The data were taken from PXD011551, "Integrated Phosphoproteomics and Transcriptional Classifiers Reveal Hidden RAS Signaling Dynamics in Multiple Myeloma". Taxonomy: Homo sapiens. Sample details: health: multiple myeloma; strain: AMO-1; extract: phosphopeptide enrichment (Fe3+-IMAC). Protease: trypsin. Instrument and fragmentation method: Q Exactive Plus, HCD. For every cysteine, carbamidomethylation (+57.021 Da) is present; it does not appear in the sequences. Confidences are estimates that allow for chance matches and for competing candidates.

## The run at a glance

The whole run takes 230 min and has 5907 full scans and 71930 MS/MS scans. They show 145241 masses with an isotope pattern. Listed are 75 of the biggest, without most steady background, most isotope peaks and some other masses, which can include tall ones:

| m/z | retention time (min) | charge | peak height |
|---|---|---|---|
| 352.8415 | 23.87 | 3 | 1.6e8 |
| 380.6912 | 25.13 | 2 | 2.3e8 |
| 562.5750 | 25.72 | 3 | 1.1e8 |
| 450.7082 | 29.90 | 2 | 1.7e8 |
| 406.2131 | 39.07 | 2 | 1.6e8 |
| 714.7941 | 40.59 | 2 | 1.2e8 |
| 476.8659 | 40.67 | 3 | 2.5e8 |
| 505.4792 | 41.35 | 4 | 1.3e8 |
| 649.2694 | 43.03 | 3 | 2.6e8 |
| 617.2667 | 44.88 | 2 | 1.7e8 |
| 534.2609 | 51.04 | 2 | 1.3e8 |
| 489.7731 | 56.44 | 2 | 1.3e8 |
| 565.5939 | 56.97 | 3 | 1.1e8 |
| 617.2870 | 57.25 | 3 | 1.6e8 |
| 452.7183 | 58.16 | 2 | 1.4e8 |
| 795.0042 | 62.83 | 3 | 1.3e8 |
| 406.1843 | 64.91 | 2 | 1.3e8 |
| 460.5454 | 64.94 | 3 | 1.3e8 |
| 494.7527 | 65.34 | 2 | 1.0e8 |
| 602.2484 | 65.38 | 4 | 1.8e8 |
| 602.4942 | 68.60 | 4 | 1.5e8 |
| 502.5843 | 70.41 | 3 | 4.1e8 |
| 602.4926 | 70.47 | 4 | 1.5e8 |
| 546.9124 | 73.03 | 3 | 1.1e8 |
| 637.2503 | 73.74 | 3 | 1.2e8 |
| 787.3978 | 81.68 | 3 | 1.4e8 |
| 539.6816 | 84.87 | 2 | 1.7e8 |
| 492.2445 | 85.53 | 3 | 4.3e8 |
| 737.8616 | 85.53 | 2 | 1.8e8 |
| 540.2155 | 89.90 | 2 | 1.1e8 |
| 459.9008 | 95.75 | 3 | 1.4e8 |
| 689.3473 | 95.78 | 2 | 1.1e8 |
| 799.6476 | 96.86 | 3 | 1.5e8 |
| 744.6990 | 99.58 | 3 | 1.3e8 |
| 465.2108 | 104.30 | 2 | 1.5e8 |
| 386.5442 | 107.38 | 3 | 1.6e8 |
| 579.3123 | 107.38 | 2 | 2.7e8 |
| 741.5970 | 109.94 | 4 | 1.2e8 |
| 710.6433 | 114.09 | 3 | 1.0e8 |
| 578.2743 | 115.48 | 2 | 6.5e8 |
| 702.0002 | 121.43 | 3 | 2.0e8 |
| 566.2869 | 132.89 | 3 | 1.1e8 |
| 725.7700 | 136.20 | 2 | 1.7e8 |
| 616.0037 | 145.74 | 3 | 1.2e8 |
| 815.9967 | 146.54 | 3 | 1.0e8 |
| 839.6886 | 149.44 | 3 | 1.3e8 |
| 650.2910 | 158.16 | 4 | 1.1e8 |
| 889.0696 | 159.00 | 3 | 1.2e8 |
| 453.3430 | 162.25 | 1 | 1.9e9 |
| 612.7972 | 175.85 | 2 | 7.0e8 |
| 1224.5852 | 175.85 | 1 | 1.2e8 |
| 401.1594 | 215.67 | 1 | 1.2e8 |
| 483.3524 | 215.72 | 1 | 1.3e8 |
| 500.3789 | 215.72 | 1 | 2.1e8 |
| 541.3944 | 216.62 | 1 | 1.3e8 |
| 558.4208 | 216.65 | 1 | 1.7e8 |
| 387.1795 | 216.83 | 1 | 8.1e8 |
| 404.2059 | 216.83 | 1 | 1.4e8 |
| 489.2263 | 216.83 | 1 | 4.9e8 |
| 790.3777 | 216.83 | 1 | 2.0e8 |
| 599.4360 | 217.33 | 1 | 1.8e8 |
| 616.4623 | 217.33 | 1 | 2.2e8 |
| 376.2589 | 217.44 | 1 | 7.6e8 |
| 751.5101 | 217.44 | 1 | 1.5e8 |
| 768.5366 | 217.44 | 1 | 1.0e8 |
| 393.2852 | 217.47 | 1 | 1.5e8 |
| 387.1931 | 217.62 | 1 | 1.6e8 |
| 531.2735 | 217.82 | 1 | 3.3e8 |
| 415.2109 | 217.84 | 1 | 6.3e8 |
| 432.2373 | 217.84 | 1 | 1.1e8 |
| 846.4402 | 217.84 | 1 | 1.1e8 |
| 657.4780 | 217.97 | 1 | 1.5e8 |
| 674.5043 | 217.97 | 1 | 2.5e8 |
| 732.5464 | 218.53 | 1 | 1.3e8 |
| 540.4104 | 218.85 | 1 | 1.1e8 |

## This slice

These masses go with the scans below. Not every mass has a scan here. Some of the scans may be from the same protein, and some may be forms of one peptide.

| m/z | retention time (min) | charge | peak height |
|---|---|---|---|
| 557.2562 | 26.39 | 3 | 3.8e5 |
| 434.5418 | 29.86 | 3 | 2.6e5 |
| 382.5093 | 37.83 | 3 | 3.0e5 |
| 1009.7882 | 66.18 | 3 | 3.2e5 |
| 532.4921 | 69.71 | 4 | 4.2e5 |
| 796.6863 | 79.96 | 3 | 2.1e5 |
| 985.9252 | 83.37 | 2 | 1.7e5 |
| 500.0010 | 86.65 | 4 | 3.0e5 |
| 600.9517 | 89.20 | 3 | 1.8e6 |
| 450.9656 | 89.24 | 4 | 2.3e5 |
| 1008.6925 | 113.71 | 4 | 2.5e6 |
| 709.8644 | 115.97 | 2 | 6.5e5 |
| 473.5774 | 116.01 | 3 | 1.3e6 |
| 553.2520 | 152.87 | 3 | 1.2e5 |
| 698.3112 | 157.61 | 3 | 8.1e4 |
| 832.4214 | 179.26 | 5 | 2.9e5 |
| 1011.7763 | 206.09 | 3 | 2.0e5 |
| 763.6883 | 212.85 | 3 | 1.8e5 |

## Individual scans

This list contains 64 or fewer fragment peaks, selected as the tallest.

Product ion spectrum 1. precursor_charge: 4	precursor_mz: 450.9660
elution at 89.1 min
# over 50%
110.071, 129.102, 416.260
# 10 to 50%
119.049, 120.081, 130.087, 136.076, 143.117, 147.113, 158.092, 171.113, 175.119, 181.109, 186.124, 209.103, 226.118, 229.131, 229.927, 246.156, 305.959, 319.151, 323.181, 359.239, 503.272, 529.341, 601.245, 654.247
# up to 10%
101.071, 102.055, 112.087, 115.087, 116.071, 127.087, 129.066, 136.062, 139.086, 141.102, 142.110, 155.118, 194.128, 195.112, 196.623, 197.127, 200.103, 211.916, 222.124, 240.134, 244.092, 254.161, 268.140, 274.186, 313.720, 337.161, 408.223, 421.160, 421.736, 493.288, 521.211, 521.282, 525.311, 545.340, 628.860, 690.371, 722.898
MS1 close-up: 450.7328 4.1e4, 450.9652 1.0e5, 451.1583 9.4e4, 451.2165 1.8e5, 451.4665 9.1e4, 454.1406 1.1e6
Peak assignments: 175.119 [y1], 246.156 [y2], 359.239 [y3], 416.260 [y4], 529.341 [y5], 209.103 [b2], 337.161 [b3], 654.247 [b6], 158.092 [y1-NH3], 229.131 [y2-NH3], 525.311 [y10-H3PO4^2+], 319.151 [b3-H2O], 521.211 [b5-H2O], 181.109 [a2], 143.117 [int(LG-CO)], 171.113 [int(LG)], 200.103 [int(AQ)], 244.092 [int(QD)], 254.161 [int(PR)], 421.160 [int(PRS[Phospho])], 101.071 [imm(Q)], 110.071 [imm(H)], 112.087 [imm(R-NH3)]
Candidate peptides:
#1 HAQDSDPRS[Phospho]PTLGIAR (prob. 0.90)
#2 HAQDSDPRSPT[Phospho]LGIAR (prob. 0.05)
Positional isomers that this scan does not fully resolve.
Protein: Cell division cycle-associated protein 3 (CDCA3, Q99618)

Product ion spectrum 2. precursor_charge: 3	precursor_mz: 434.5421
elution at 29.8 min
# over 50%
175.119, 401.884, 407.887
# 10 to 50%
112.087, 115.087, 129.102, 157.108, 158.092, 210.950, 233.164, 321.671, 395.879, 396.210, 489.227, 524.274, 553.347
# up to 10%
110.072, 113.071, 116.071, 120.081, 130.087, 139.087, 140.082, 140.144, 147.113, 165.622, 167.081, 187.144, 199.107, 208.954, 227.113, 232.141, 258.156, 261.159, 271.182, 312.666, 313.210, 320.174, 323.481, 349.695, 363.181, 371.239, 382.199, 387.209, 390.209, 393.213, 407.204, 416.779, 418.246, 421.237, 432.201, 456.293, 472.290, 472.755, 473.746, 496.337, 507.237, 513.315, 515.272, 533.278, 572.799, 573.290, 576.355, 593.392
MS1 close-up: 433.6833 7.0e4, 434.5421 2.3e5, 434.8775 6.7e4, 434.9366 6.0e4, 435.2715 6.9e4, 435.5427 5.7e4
Peak assignments: 175.119 [y1], 232.141 [y2], 363.181 [y3], 258.156 [b2], 371.239 [b3], 472.290 [b4], 157.108 [y1-H2O], 158.092 [y1-NH3], 432.201 [y4-H3PO4], 489.227 [y5-H3PO4], 473.746 [y9-H3PO4^2+], 524.274 [y10-H3PO4^2+], 421.237 [b8-H3PO4^2+], 515.272 [b10-H3PO4^2+], 401.884 [parent-H3PO4^3+], 112.087 [imm(R-NH3)]
Candidate peptides:
#1 RTLTSRGS[Phospho]MGR (prob. 0.65)
#2 RTLTS[Phospho]RGSMGR (prob. 0.30)
Positional isomers that this scan does not fully resolve.
Protein: Eukaryotic translation initiation factor 4 gamma 3 (EIF4G3, O43432)

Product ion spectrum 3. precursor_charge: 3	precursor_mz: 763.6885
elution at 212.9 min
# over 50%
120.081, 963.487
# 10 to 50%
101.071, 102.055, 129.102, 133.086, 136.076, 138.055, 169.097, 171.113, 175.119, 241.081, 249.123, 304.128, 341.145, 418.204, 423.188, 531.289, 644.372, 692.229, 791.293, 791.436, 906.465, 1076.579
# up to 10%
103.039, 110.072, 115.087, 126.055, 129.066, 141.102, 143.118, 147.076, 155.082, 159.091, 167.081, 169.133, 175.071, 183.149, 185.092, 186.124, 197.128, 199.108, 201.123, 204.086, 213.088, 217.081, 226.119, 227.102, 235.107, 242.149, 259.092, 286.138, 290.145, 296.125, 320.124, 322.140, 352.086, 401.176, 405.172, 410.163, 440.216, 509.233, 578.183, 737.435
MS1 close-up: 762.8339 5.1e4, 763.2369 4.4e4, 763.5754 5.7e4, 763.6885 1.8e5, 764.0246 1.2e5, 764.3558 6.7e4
Peak assignments: 175.119 [y1], 290.145 [y2], 418.204 [y3], 531.289 [y4], 644.372 [y5], 791.436 [y6], 906.465 [y7], 963.487 [y8], 1076.579 [y9], 175.071 [b2], 322.140 [b3], 423.188 [b4], 401.176 [y3-NH3], 304.128 [b3-H2O], 405.172 [b4-H2O], 147.076 [a2], 143.118 [int(IG-CO)], 167.081 [int(PS-H2O)], 171.113 [int(IG)], 185.092 [int(PS)], 199.108 [int(TP)], 227.102 [int(PE)], 235.107 [int(SF)], 242.149 [int(LQ)], 249.123 [int(FT)], 286.138 [int(TPS)], 320.124 [int(GDF)], 341.145 [int(PEN)], 440.216 [int(PENV)], 578.183 [int(PSS[Phospho]PE)], 692.229 [int(PSS[Phospho]PEN)], 101.071 [imm(Q)], 102.055 [imm(E)], 120.081 [imm(F)]
Candidate peptides:
#1 SSFTPSS[Phospho]PENVIGDFLLQDR (prob. 0.80)
#2 SSFTPS[Phospho]SPENVIGDFLLQDR (prob. 0.20)
Positional isomers that this scan does not fully resolve.
Protein: Zinc finger protein 40 (HIVEP1, P15822)

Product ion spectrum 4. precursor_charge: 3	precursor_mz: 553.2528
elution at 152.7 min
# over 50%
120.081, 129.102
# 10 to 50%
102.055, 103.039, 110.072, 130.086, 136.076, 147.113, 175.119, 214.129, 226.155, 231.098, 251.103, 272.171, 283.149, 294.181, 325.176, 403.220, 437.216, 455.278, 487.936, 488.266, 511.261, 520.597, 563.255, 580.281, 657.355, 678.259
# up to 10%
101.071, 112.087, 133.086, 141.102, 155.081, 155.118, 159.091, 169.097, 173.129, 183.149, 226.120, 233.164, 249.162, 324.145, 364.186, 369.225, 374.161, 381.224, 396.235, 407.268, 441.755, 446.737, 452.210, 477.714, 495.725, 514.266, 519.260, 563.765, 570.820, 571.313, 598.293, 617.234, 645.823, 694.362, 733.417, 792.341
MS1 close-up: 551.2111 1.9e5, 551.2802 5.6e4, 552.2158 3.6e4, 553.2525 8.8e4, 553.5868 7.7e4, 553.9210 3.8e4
Peak assignments: 147.113 [y1], 294.181 [y2], 407.268 [y3], 657.355 [y5], 441.755 [y7^2+], 214.129 [b2], 129.102 [y1-H2O], 130.086 [y1-NH3], 283.149 [b3-H3PO4], 396.235 [b4-H3PO4], 511.261 [b5-H3PO4], 678.259 [b6-H3PO4], 452.210 [b8-H3PO4^2+], 495.725 [b9-H3PO4^2+], 617.234 [b10-H2O^2+], 520.597 [parent-H3PO4^3+], 364.186 [int(SYI)], 112.087 [imm(R-NH3)], 120.081 [imm(F)], 136.076 [imm(Y)]
Candidate peptides:
#1 RGS[Phospho]IDS[Phospho]PKSYIFK (prob. 0.98)
Protein: Zinc finger protein 40 (HIVEP1, P15822)

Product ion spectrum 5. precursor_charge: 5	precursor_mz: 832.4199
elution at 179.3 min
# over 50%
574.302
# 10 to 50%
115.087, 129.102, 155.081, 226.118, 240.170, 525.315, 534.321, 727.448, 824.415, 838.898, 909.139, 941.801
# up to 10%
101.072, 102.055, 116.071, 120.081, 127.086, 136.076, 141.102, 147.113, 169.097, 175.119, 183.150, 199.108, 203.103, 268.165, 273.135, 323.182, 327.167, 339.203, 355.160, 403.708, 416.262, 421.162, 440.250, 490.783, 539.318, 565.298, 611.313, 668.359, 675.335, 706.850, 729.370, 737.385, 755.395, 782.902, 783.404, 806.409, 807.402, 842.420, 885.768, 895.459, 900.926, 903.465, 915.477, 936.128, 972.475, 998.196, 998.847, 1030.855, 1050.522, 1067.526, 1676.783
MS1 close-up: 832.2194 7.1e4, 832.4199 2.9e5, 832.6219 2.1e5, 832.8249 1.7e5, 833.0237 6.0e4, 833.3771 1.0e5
Peak assignments: 175.119 [y1], 416.262 [y4], 727.448 [y7], 574.302 [y10^2+], 675.335 [y12^2+], 900.926 [y16^2+], 885.768 [y24^3+], 941.801 [y26^3+], 1030.855 [y29^3+], 199.108 [b2], 440.250 [b4], 539.318 [b5], 668.359 [b6], 755.395 [b7], 842.420 [b8], 1067.526 [b10], 525.315 [y10-H3PO4^2+], 565.298 [y10-H2O^2+], 783.404 [y15-H3PO4^2+], 737.385 [b7-H2O], 824.415 [b8-H2O], 1050.522 [b10-NH3], 127.086 [int(PG-CO)], 141.102 [int(PA-CO)], 155.081 [int(PG)], 169.097 [int(PA)], 226.118 [int(PQ)], 268.165 [int(PGL)], 339.203 [int(PIQ)], 355.160 [int(PAGE)], 421.162 [int(PRS[Phospho])], 101.072 [imm(Q)], 102.055 [imm(E)]
Candidate peptides:
#1 TPIQVESSPQPGLPAGEQLEGLKHAQDSDPRS[Phospho]PTLGIAR isolated at M+1 (prob. 0.85)
#2 something else (prob. 0.15)
Protein: Cell division cycle-associated protein 3 (CDCA3, Q99618)

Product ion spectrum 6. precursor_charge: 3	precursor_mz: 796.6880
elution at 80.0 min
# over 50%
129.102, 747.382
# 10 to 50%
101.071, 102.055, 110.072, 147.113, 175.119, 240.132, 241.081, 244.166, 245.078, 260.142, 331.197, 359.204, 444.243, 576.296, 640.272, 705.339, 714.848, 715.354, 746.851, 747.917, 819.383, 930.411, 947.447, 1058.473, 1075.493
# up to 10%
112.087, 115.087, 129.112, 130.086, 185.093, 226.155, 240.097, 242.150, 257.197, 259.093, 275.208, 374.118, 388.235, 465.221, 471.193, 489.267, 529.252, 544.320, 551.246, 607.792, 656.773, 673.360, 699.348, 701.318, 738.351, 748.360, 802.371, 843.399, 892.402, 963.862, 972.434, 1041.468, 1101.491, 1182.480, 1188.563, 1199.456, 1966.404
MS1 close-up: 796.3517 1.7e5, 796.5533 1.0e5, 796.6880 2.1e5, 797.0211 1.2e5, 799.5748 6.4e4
Peak assignments: 147.113 [y1], 244.166 [y2], 331.197 [y3], 489.267 [y5], 576.296 [y6], 705.339 [y7], 819.383 [y8], 947.447 [y9], 1075.493 [y10], 1188.563 [y11], 260.142 [b2], 388.235 [b3], 471.193 [b8^2+], 1199.456 [b10], 656.773 [b11^2+], 129.102 [y1-H2O], 130.086 [y1-NH3], 226.155 [y2-H2O], 802.371 [y8-NH3], 930.411 [y9-NH3], 465.221 [y9-H2O^2+], 1058.473 [y10-NH3], 529.252 [y10-H2O^2+], 843.399 [b8-H3PO4], 972.434 [b9-H3PO4], 1101.491 [b10-H3PO4], 551.246 [b10-H3PO4^2+], 607.792 [b11-H3PO4^2+], 374.118 [int(DEE)], 101.071 [imm(Q)], 102.055 [imm(E)]
Candidate peptides:
#1 KMKS[Phospho]VGDDEELQQNESGTSPK isolated at M+1 (prob. 0.99)
Protein: Zinc finger protein 40 (HIVEP1, P15822)

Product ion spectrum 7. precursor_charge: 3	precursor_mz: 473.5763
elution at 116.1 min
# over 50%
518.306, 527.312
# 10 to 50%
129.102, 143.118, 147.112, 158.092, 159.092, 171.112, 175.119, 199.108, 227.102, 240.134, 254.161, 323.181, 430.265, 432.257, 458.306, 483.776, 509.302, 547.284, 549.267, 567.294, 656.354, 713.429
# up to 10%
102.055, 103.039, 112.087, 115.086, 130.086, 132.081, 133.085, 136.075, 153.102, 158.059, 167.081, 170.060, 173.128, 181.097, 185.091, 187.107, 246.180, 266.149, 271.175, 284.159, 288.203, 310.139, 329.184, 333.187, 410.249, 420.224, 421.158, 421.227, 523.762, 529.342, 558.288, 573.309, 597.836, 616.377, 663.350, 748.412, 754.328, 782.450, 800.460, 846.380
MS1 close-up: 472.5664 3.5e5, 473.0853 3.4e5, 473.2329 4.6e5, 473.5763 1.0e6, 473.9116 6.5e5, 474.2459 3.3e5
Peak assignments: 175.119 [y1], 288.203 [y2], 458.306 [y4], 529.342 [y5], 616.377 [y6], 713.429 [y7], 567.294 [y10^2+], 171.112 [b2], 158.092 [y1-NH3], 271.175 [y2-NH3], 782.450 [y8-H3PO4], 518.306 [y10-H3PO4^2+], 558.288 [y10-H2O^2+], 153.102 [b2-H2O], 143.118 [a2], 421.158 [int(PRS[Phospho])], 112.087 [imm(R-NH3)]
Candidate peptides:
#1 VADPRS[Phospho]PSAGILR (prob. 0.99)
Protein: Cell division cycle-associated protein 3 (CDCA3, Q99618)

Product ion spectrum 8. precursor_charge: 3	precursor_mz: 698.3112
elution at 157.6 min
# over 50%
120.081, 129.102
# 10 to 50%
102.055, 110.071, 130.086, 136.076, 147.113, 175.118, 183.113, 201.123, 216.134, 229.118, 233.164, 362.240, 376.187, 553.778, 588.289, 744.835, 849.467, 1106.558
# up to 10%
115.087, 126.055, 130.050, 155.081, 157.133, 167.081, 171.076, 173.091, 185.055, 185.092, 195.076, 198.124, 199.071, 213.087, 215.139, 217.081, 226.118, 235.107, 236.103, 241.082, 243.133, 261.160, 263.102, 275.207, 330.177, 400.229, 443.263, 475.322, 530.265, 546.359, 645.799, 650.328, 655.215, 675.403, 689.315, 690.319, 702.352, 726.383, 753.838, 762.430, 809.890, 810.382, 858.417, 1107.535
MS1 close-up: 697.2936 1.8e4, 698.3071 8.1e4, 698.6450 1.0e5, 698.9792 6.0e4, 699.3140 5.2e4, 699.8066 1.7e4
Peak assignments: 147.113 [y1], 275.207 [y2], 362.240 [y3], 475.322 [y4], 546.359 [y5], 675.403 [y6], 762.430 [y7], 849.467 [y8], 1106.558 [y10], 553.778 [y10^2+], 229.118 [b2], 376.187 [b3], 129.102 [y1-H2O], 130.086 [y1-NH3], 588.289 [y11-H3PO4^2+], 645.799 [y12-H3PO4^2+], 689.315 [y13-H3PO4^2+], 753.838 [y14-H3PO4^2+], 810.382 [y15-H3PO4^2+], 201.123 [a2], 198.124 [int(SK-H2O)], 199.071 [int(ES-H2O)], 215.139 [int(IE-CO)], 216.134 [int(SK)], 217.081 [int(ES)], 233.164 [int(FI-CO)], 235.107 [int(DF-CO)], 243.133 [int(IE)], 261.160 [int(FI)], 263.102 [int(DF)], 102.055 [imm(E)], 120.081 [imm(F)]
Candidate peptides:
#1 LDFIESDS[Phospho]PCSSEALSKK (prob. 0.99)
Protein: Eukaryotic translation initiation factor 4 gamma 3 (EIF4G3, O43432)

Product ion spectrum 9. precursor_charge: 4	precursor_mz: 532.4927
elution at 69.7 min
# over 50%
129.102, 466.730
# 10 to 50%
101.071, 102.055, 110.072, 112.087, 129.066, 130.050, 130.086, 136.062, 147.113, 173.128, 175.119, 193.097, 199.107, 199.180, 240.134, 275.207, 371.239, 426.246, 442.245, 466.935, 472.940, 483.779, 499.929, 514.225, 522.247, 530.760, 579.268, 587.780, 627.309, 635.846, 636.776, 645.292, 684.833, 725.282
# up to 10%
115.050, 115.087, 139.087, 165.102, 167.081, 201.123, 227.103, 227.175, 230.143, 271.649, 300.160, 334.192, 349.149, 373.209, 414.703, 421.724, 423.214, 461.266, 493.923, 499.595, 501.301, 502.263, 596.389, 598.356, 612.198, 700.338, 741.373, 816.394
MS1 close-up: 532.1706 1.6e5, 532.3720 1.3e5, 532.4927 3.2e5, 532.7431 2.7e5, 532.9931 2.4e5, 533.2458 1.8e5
Peak assignments: 175.119 [y1], 230.143 [y3^2+], 423.214 [y6^2+], 466.730 [y7^2+], 530.760 [y8^2+], 587.780 [y9^2+], 645.292 [y10^2+], 115.050 [b2], 612.198 [b6], 725.282 [b7], 700.338 [y5-NH3], 414.703 [y6-NH3^2+], 522.247 [y8-NH3^2+], 579.268 [y9-NH3^2+], 636.776 [y10-NH3^2+], 514.225 [b6-H3PO4], 627.309 [b7-H3PO4], 101.071 [imm(Q)], 102.055 [imm(E)], 112.087 [imm(R-NH3)]
Candidate peptides:
#1 GGSS[Phospho]KDLLDNQSQEEQRR (prob. 0.55)
#2 GGS[Phospho]SKDLLDNQSQEEQRR (prob. 0.45)
Positional isomers that this scan does not fully resolve.
Protein: Eukaryotic translation initiation factor 4 gamma 3 (EIF4G3, O43432)

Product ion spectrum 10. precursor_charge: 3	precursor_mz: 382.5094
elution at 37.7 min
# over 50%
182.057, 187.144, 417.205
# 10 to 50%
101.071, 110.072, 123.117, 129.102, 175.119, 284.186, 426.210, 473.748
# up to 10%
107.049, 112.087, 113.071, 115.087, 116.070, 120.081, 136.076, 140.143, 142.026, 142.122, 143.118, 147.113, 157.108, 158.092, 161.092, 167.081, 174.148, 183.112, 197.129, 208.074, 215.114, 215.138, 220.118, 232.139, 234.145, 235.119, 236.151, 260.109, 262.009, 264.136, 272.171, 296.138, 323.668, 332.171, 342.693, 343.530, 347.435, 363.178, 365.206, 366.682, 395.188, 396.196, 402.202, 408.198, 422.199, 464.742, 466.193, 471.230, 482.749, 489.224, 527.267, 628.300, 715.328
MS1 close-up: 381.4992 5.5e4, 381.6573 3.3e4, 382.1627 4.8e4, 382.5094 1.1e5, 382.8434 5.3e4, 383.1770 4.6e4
Peak assignments: 175.119 [y1], 232.139 [y2], 363.178 [y3], 332.171 [y6^2+], 466.193 [y8^2+], 215.138 [b2], 157.108 [y1-H2O], 158.092 [y1-NH3], 215.114 [y2-NH3], 489.224 [y5-H2O], 366.682 [y7-H3PO4^2+], 417.205 [y8-H3PO4^2+], 473.748 [y9-H3PO4^2+], 197.129 [b2-H2O], 187.144 [a2], 112.087 [imm(R-NH3)]
Candidate peptides:
#1 TLTS[Phospho]RGSMGR (prob. 0.60)
#2 TLTSRGS[Phospho]MGR (prob. 0.35)
Positional isomers that this scan does not fully resolve.
Protein: Eukaryotic translation initiation factor 4 gamma 3 (EIF4G3, O43432)

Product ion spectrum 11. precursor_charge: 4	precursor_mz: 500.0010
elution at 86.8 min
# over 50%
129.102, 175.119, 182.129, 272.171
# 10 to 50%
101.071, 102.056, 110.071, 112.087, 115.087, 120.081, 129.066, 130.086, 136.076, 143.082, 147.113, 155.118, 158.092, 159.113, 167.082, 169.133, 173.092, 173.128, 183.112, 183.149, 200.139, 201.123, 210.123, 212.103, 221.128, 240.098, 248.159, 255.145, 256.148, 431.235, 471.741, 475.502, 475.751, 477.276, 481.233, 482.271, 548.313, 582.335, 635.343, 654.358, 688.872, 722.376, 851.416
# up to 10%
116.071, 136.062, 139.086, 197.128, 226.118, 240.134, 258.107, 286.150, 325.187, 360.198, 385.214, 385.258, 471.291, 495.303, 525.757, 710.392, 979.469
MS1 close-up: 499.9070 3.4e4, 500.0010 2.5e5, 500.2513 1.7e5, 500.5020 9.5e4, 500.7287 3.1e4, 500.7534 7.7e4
Peak assignments: 175.119 [y1], 477.276 [y4], 548.313 [y5], 635.343 [y6], 722.376 [y7], 851.416 [y8], 979.469 [y9], 201.123 [b2], 158.092 [y1-NH3], 481.233 [y9-H2O^2+], 183.112 [b2-H2O], 495.303 [b5-H2O], 248.159 [b5-H2O^2+], 173.128 [a2], 475.502 [parent-H3PO4^4+], 101.071 [imm(Q)], 102.056 [imm(E)], 112.087 [imm(R-NH3)], 475.751 [parent-H3PO4^4+ isotope]
Candidate peptides:
#1 ISVGRLS[Phospho]PQQESSASSKR (prob. 0.80)
#2 IS[Phospho]VGRLSPQQESSASSKR (prob. 0.05)
Positional isomers that this scan does not fully resolve.
Protein: Zinc finger protein 40 (HIVEP1, P15822)

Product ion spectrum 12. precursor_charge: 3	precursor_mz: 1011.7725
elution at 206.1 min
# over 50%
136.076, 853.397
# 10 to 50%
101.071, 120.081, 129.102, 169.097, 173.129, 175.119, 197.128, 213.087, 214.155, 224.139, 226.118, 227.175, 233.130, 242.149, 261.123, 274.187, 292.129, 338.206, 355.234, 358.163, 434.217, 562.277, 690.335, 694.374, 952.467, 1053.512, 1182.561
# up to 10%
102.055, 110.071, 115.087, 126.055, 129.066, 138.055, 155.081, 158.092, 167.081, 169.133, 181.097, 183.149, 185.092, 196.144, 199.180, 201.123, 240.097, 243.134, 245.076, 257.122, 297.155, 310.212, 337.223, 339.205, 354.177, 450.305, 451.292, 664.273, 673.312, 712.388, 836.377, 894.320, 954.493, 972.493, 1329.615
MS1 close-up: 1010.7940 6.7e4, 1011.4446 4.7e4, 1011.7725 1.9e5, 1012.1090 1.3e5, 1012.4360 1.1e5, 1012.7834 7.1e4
Peak assignments: 175.119 [y1], 274.187 [y2], 434.217 [y3], 562.277 [y4], 690.335 [y5], 853.397 [y6], 952.467 [y7], 1053.512 [y8], 1182.561 [y9], 1329.615 [y10], 242.149 [b2], 355.234 [b3], 712.388 [b6], 972.493 [b8], 158.092 [y1-NH3], 673.312 [y5-NH3], 836.377 [y6-NH3], 224.139 [b2-H2O], 337.223 [b3-H2O], 338.206 [b3-NH3], 450.305 [b4-H2O], 451.292 [b4-NH3], 694.374 [b6-H2O], 954.493 [b8-H2O], 101.071 [a1], 214.155 [a2], 173.129 [int(TV-CO)], 185.092 [int(DP-CO)], 199.180 [int(LI-CO)], 201.123 [int(TV)], 213.087 [int(DP)], 227.175 [int(LI)], 233.130 [int(PY-CO)], 243.134 [int(IE)], 245.076 [int(ED)], 257.122 [int(QQ)], 261.123 [int(PY)], 292.129 [int(YQ)], 358.163 [int(IED)], 102.055 [imm(E)], 120.081 [imm(F)], 136.076 [imm(Y)]
Candidate peptides:
#1 QLIIEDPYYGNDS[Phospho]DFETVYQQCVR isolated at M+1 (prob. 0.75)
#2 QLIIEDPYY[Phospho]GNDSDFETVYQQCVR isolated at M+1 (prob. 0.15)
#3 QLIIEDPYYGN[Deamidated]DS[Phospho]DFETVYQQCVR (prob. 0.05)
Protein: Low molecular weight phosphotyrosine protein phosphatase (ACP1, P24666)

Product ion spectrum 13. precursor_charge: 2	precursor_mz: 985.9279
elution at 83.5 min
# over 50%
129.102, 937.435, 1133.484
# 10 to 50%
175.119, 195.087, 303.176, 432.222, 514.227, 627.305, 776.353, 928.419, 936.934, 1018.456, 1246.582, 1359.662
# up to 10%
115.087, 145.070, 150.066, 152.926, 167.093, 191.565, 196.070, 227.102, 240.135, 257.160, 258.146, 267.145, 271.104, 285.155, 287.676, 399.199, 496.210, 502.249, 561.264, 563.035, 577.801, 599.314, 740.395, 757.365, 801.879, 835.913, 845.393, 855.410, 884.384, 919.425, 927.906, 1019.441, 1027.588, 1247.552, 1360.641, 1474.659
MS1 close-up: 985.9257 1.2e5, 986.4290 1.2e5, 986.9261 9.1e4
Peak assignments: 175.119 [y1], 303.176 [y2], 432.222 [y3], 561.264 [y4], 776.353 [y6], 1018.456 [y8], 1133.484 [y9], 1246.582 [y10], 1359.662 [y11], 1474.659 [y12], 801.879 [y13^2+], 845.393 [y14^2+], 271.104 [b4-H3PO4], 399.199 [b5-H3PO4], 514.227 [b6-H3PO4], 627.305 [b7-H3PO4], 740.395 [b8-H3PO4], 855.410 [b9-H3PO4], 936.934 [parent-H3PO4^2+], 937.435 [parent-H3PO4^2+ isotope]
Candidate peptides:
#1 GGS[Phospho]SKDLLDNQSQEEQR (prob. 0.50)
#2 GGSS[Phospho]KDLLDNQSQEEQR (prob. 0.45)
Positional isomers that this scan does not fully resolve.
Protein: Eukaryotic translation initiation factor 4 gamma 3 (EIF4G3, O43432)

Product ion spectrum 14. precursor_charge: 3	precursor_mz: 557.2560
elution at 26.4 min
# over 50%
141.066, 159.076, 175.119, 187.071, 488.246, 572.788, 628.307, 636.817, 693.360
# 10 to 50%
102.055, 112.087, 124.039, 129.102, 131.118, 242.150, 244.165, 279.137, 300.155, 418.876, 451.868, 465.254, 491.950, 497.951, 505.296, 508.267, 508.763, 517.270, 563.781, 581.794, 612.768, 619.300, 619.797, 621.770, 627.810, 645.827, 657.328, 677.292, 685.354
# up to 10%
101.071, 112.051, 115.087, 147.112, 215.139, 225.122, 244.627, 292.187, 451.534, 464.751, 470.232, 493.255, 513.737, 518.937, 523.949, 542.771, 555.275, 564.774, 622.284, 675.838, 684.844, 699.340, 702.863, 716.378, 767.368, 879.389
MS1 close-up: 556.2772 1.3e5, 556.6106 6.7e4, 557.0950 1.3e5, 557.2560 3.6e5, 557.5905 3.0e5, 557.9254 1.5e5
Peak assignments: 175.119 [y1], 488.246 [y4], 244.627 [y4^2+], 513.737 [y8^2+], 621.770 [y10^2+], 187.071 [b2], 300.155 [b3], 470.232 [y4-H2O], 279.137 [y5-H2O^2+], 464.751 [y8-H3PO4^2+], 508.267 [y9-H3PO4^2+], 572.788 [y10-H3PO4^2+], 612.768 [y10-H2O^2+], 636.817 [y11-H3PO4^2+], 677.292 [y11-NH3^2+], 693.360 [y12-H3PO4^2+], 542.771 [b10-H3PO4^2+], 699.340 [b13-H3PO4^2+], 159.076 [a2], 242.150 [int(LQ)], 101.071 [imm(Q)], 102.055 [imm(E)], 112.087 [imm(R-NH3)]
Candidate peptides:
#1 GELQESS[Phospho]RKSPSER (prob. 0.90)
#2 GELQESSRKS[Phospho]PSER (prob. 0.05)
Positional isomers that this scan does not fully resolve.
Protein: Zinc finger protein 40 (HIVEP1, P15822)

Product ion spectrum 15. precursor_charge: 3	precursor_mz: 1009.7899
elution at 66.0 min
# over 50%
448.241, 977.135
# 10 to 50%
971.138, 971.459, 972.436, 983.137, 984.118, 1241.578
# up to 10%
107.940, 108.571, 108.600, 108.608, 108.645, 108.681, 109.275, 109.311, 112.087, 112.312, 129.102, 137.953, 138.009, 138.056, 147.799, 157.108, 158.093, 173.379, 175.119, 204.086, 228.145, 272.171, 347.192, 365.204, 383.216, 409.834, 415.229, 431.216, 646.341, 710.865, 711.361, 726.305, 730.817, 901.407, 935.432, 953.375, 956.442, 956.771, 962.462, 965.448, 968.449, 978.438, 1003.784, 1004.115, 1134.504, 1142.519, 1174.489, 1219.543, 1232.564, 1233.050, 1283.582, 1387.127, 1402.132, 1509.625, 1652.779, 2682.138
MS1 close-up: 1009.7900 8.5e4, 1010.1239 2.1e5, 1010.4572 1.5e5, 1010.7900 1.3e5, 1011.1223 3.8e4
Peak assignments: 175.119 [y1], 1174.489 [y18], 1142.519 [y28^2+], 1241.578 [y30^2+], 228.145 [b2], 365.204 [b3], 2682.138 [b30], 157.108 [y1-H2O], 158.093 [y1-NH3], 1232.564 [y30-H2O^2+], 1233.050 [y30-NH3^2+], 1387.127 [y33-H3PO4^2+], 347.192 [b3-H2O], 448.241 [b4-H3PO4], 646.341 [b6-H3PO4], 726.305 [b6-H2O], 710.865 [b13-H3PO4^2+], 977.135 [parent-H3PO4^3+], 1003.784 [parent-H2O^3+], 1004.115 [parent-NH3^3+], 112.087 [imm(R-NH3)], 711.361 [b13-H3PO4^2+ isotope]
Candidate peptides:
#1 RAHT[Phospho]PTPGIYMGRPTHSGGGGGGGGGGGGGGGGR (prob. 0.80)
#2 RAHTPT[Phospho]PGIYMGRPTHSGGGGGGGGGGGGGGGGR (prob. 0.05)
Positional isomers that this scan does not fully resolve.
Protein: Transformer-2 protein homolog alpha (TRA2A, Q13595)

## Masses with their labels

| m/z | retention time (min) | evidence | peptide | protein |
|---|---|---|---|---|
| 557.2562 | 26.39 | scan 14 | GELQESS[Phospho]RKSPSER (site uncertain) | HIVEP1 |
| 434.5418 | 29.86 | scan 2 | RTLTSRGS[Phospho]MGR (site uncertain) | EIF4G3 |
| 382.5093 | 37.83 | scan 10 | TLTS[Phospho]RGSMGR (site uncertain) | EIF4G3 |
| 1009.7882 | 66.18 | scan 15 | RAHT[Phospho]PTPGIYMGRPTHSGGGGGGGGGGGGGGGGR (site uncertain) | TRA2A |
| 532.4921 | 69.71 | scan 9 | GGSS[Phospho]KDLLDNQSQEEQRR (site uncertain) | EIF4G3 |
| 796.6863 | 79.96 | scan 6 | KMKS[Phospho]VGDDEELQQNESGTSPK isolated at M+1 | HIVEP1 |
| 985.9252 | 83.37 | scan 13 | GGS[Phospho]SKDLLDNQSQEEQR (site uncertain) | EIF4G3 |
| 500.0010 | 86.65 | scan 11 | ISVGRLS[Phospho]PQQESSASSKR (site uncertain) | HIVEP1 |
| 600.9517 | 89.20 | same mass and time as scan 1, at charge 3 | HAQDSDPRS[Phospho]PTLGIAR (site uncertain) | CDCA3 |
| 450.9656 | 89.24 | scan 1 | HAQDSDPRS[Phospho]PTLGIAR (site uncertain) | CDCA3 |
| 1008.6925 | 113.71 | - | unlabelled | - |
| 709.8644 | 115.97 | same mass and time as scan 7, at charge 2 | VADPRS[Phospho]PSAGILR | CDCA3 |
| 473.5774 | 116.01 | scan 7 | VADPRS[Phospho]PSAGILR | CDCA3 |
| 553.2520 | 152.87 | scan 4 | RGS[Phospho]IDS[Phospho]PKSYIFK | HIVEP1 |
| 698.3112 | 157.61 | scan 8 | LDFIESDS[Phospho]PCSSEALSKK | EIF4G3 |
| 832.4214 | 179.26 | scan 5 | TPIQVESSPQPGLPAGEQLEGLKHAQDSDPRS[Phospho]PTLGIAR isolated at M+1 | CDCA3 |
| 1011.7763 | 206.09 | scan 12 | QLIIEDPYYGNDS[Phospho]DFETVYQQCVR isolated at M+1 (modification uncertain) | ACP1 |
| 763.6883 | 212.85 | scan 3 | SSFTPSS[Phospho]PENVIGDFLLQDR (site uncertain) | HIVEP1 |

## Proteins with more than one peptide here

- Scans 1, 5 and 7: 3 peptides of Cell division cycle-associated protein 3 (CDCA3, Q99618). These scans cover residues 24-75 of its 268 residues.
- Scans 2, 8, 9, 10 and 13: 5 peptides of Eukaryotic translation initiation factor 4 gamma 3 (EIF4G3, O43432). These scans cover residues 1124-1134, 1154-1171 and 1402-1419 of its 1585 residues.
- Scans 3, 4, 6, 11 and 14: 5 peptides of Zinc finger protein 40 (HIVEP1, P15822). These scans cover residues 531-550, 777-789, 1033-1053, 1204-1217 and 1729-1746 of its 2718 residues.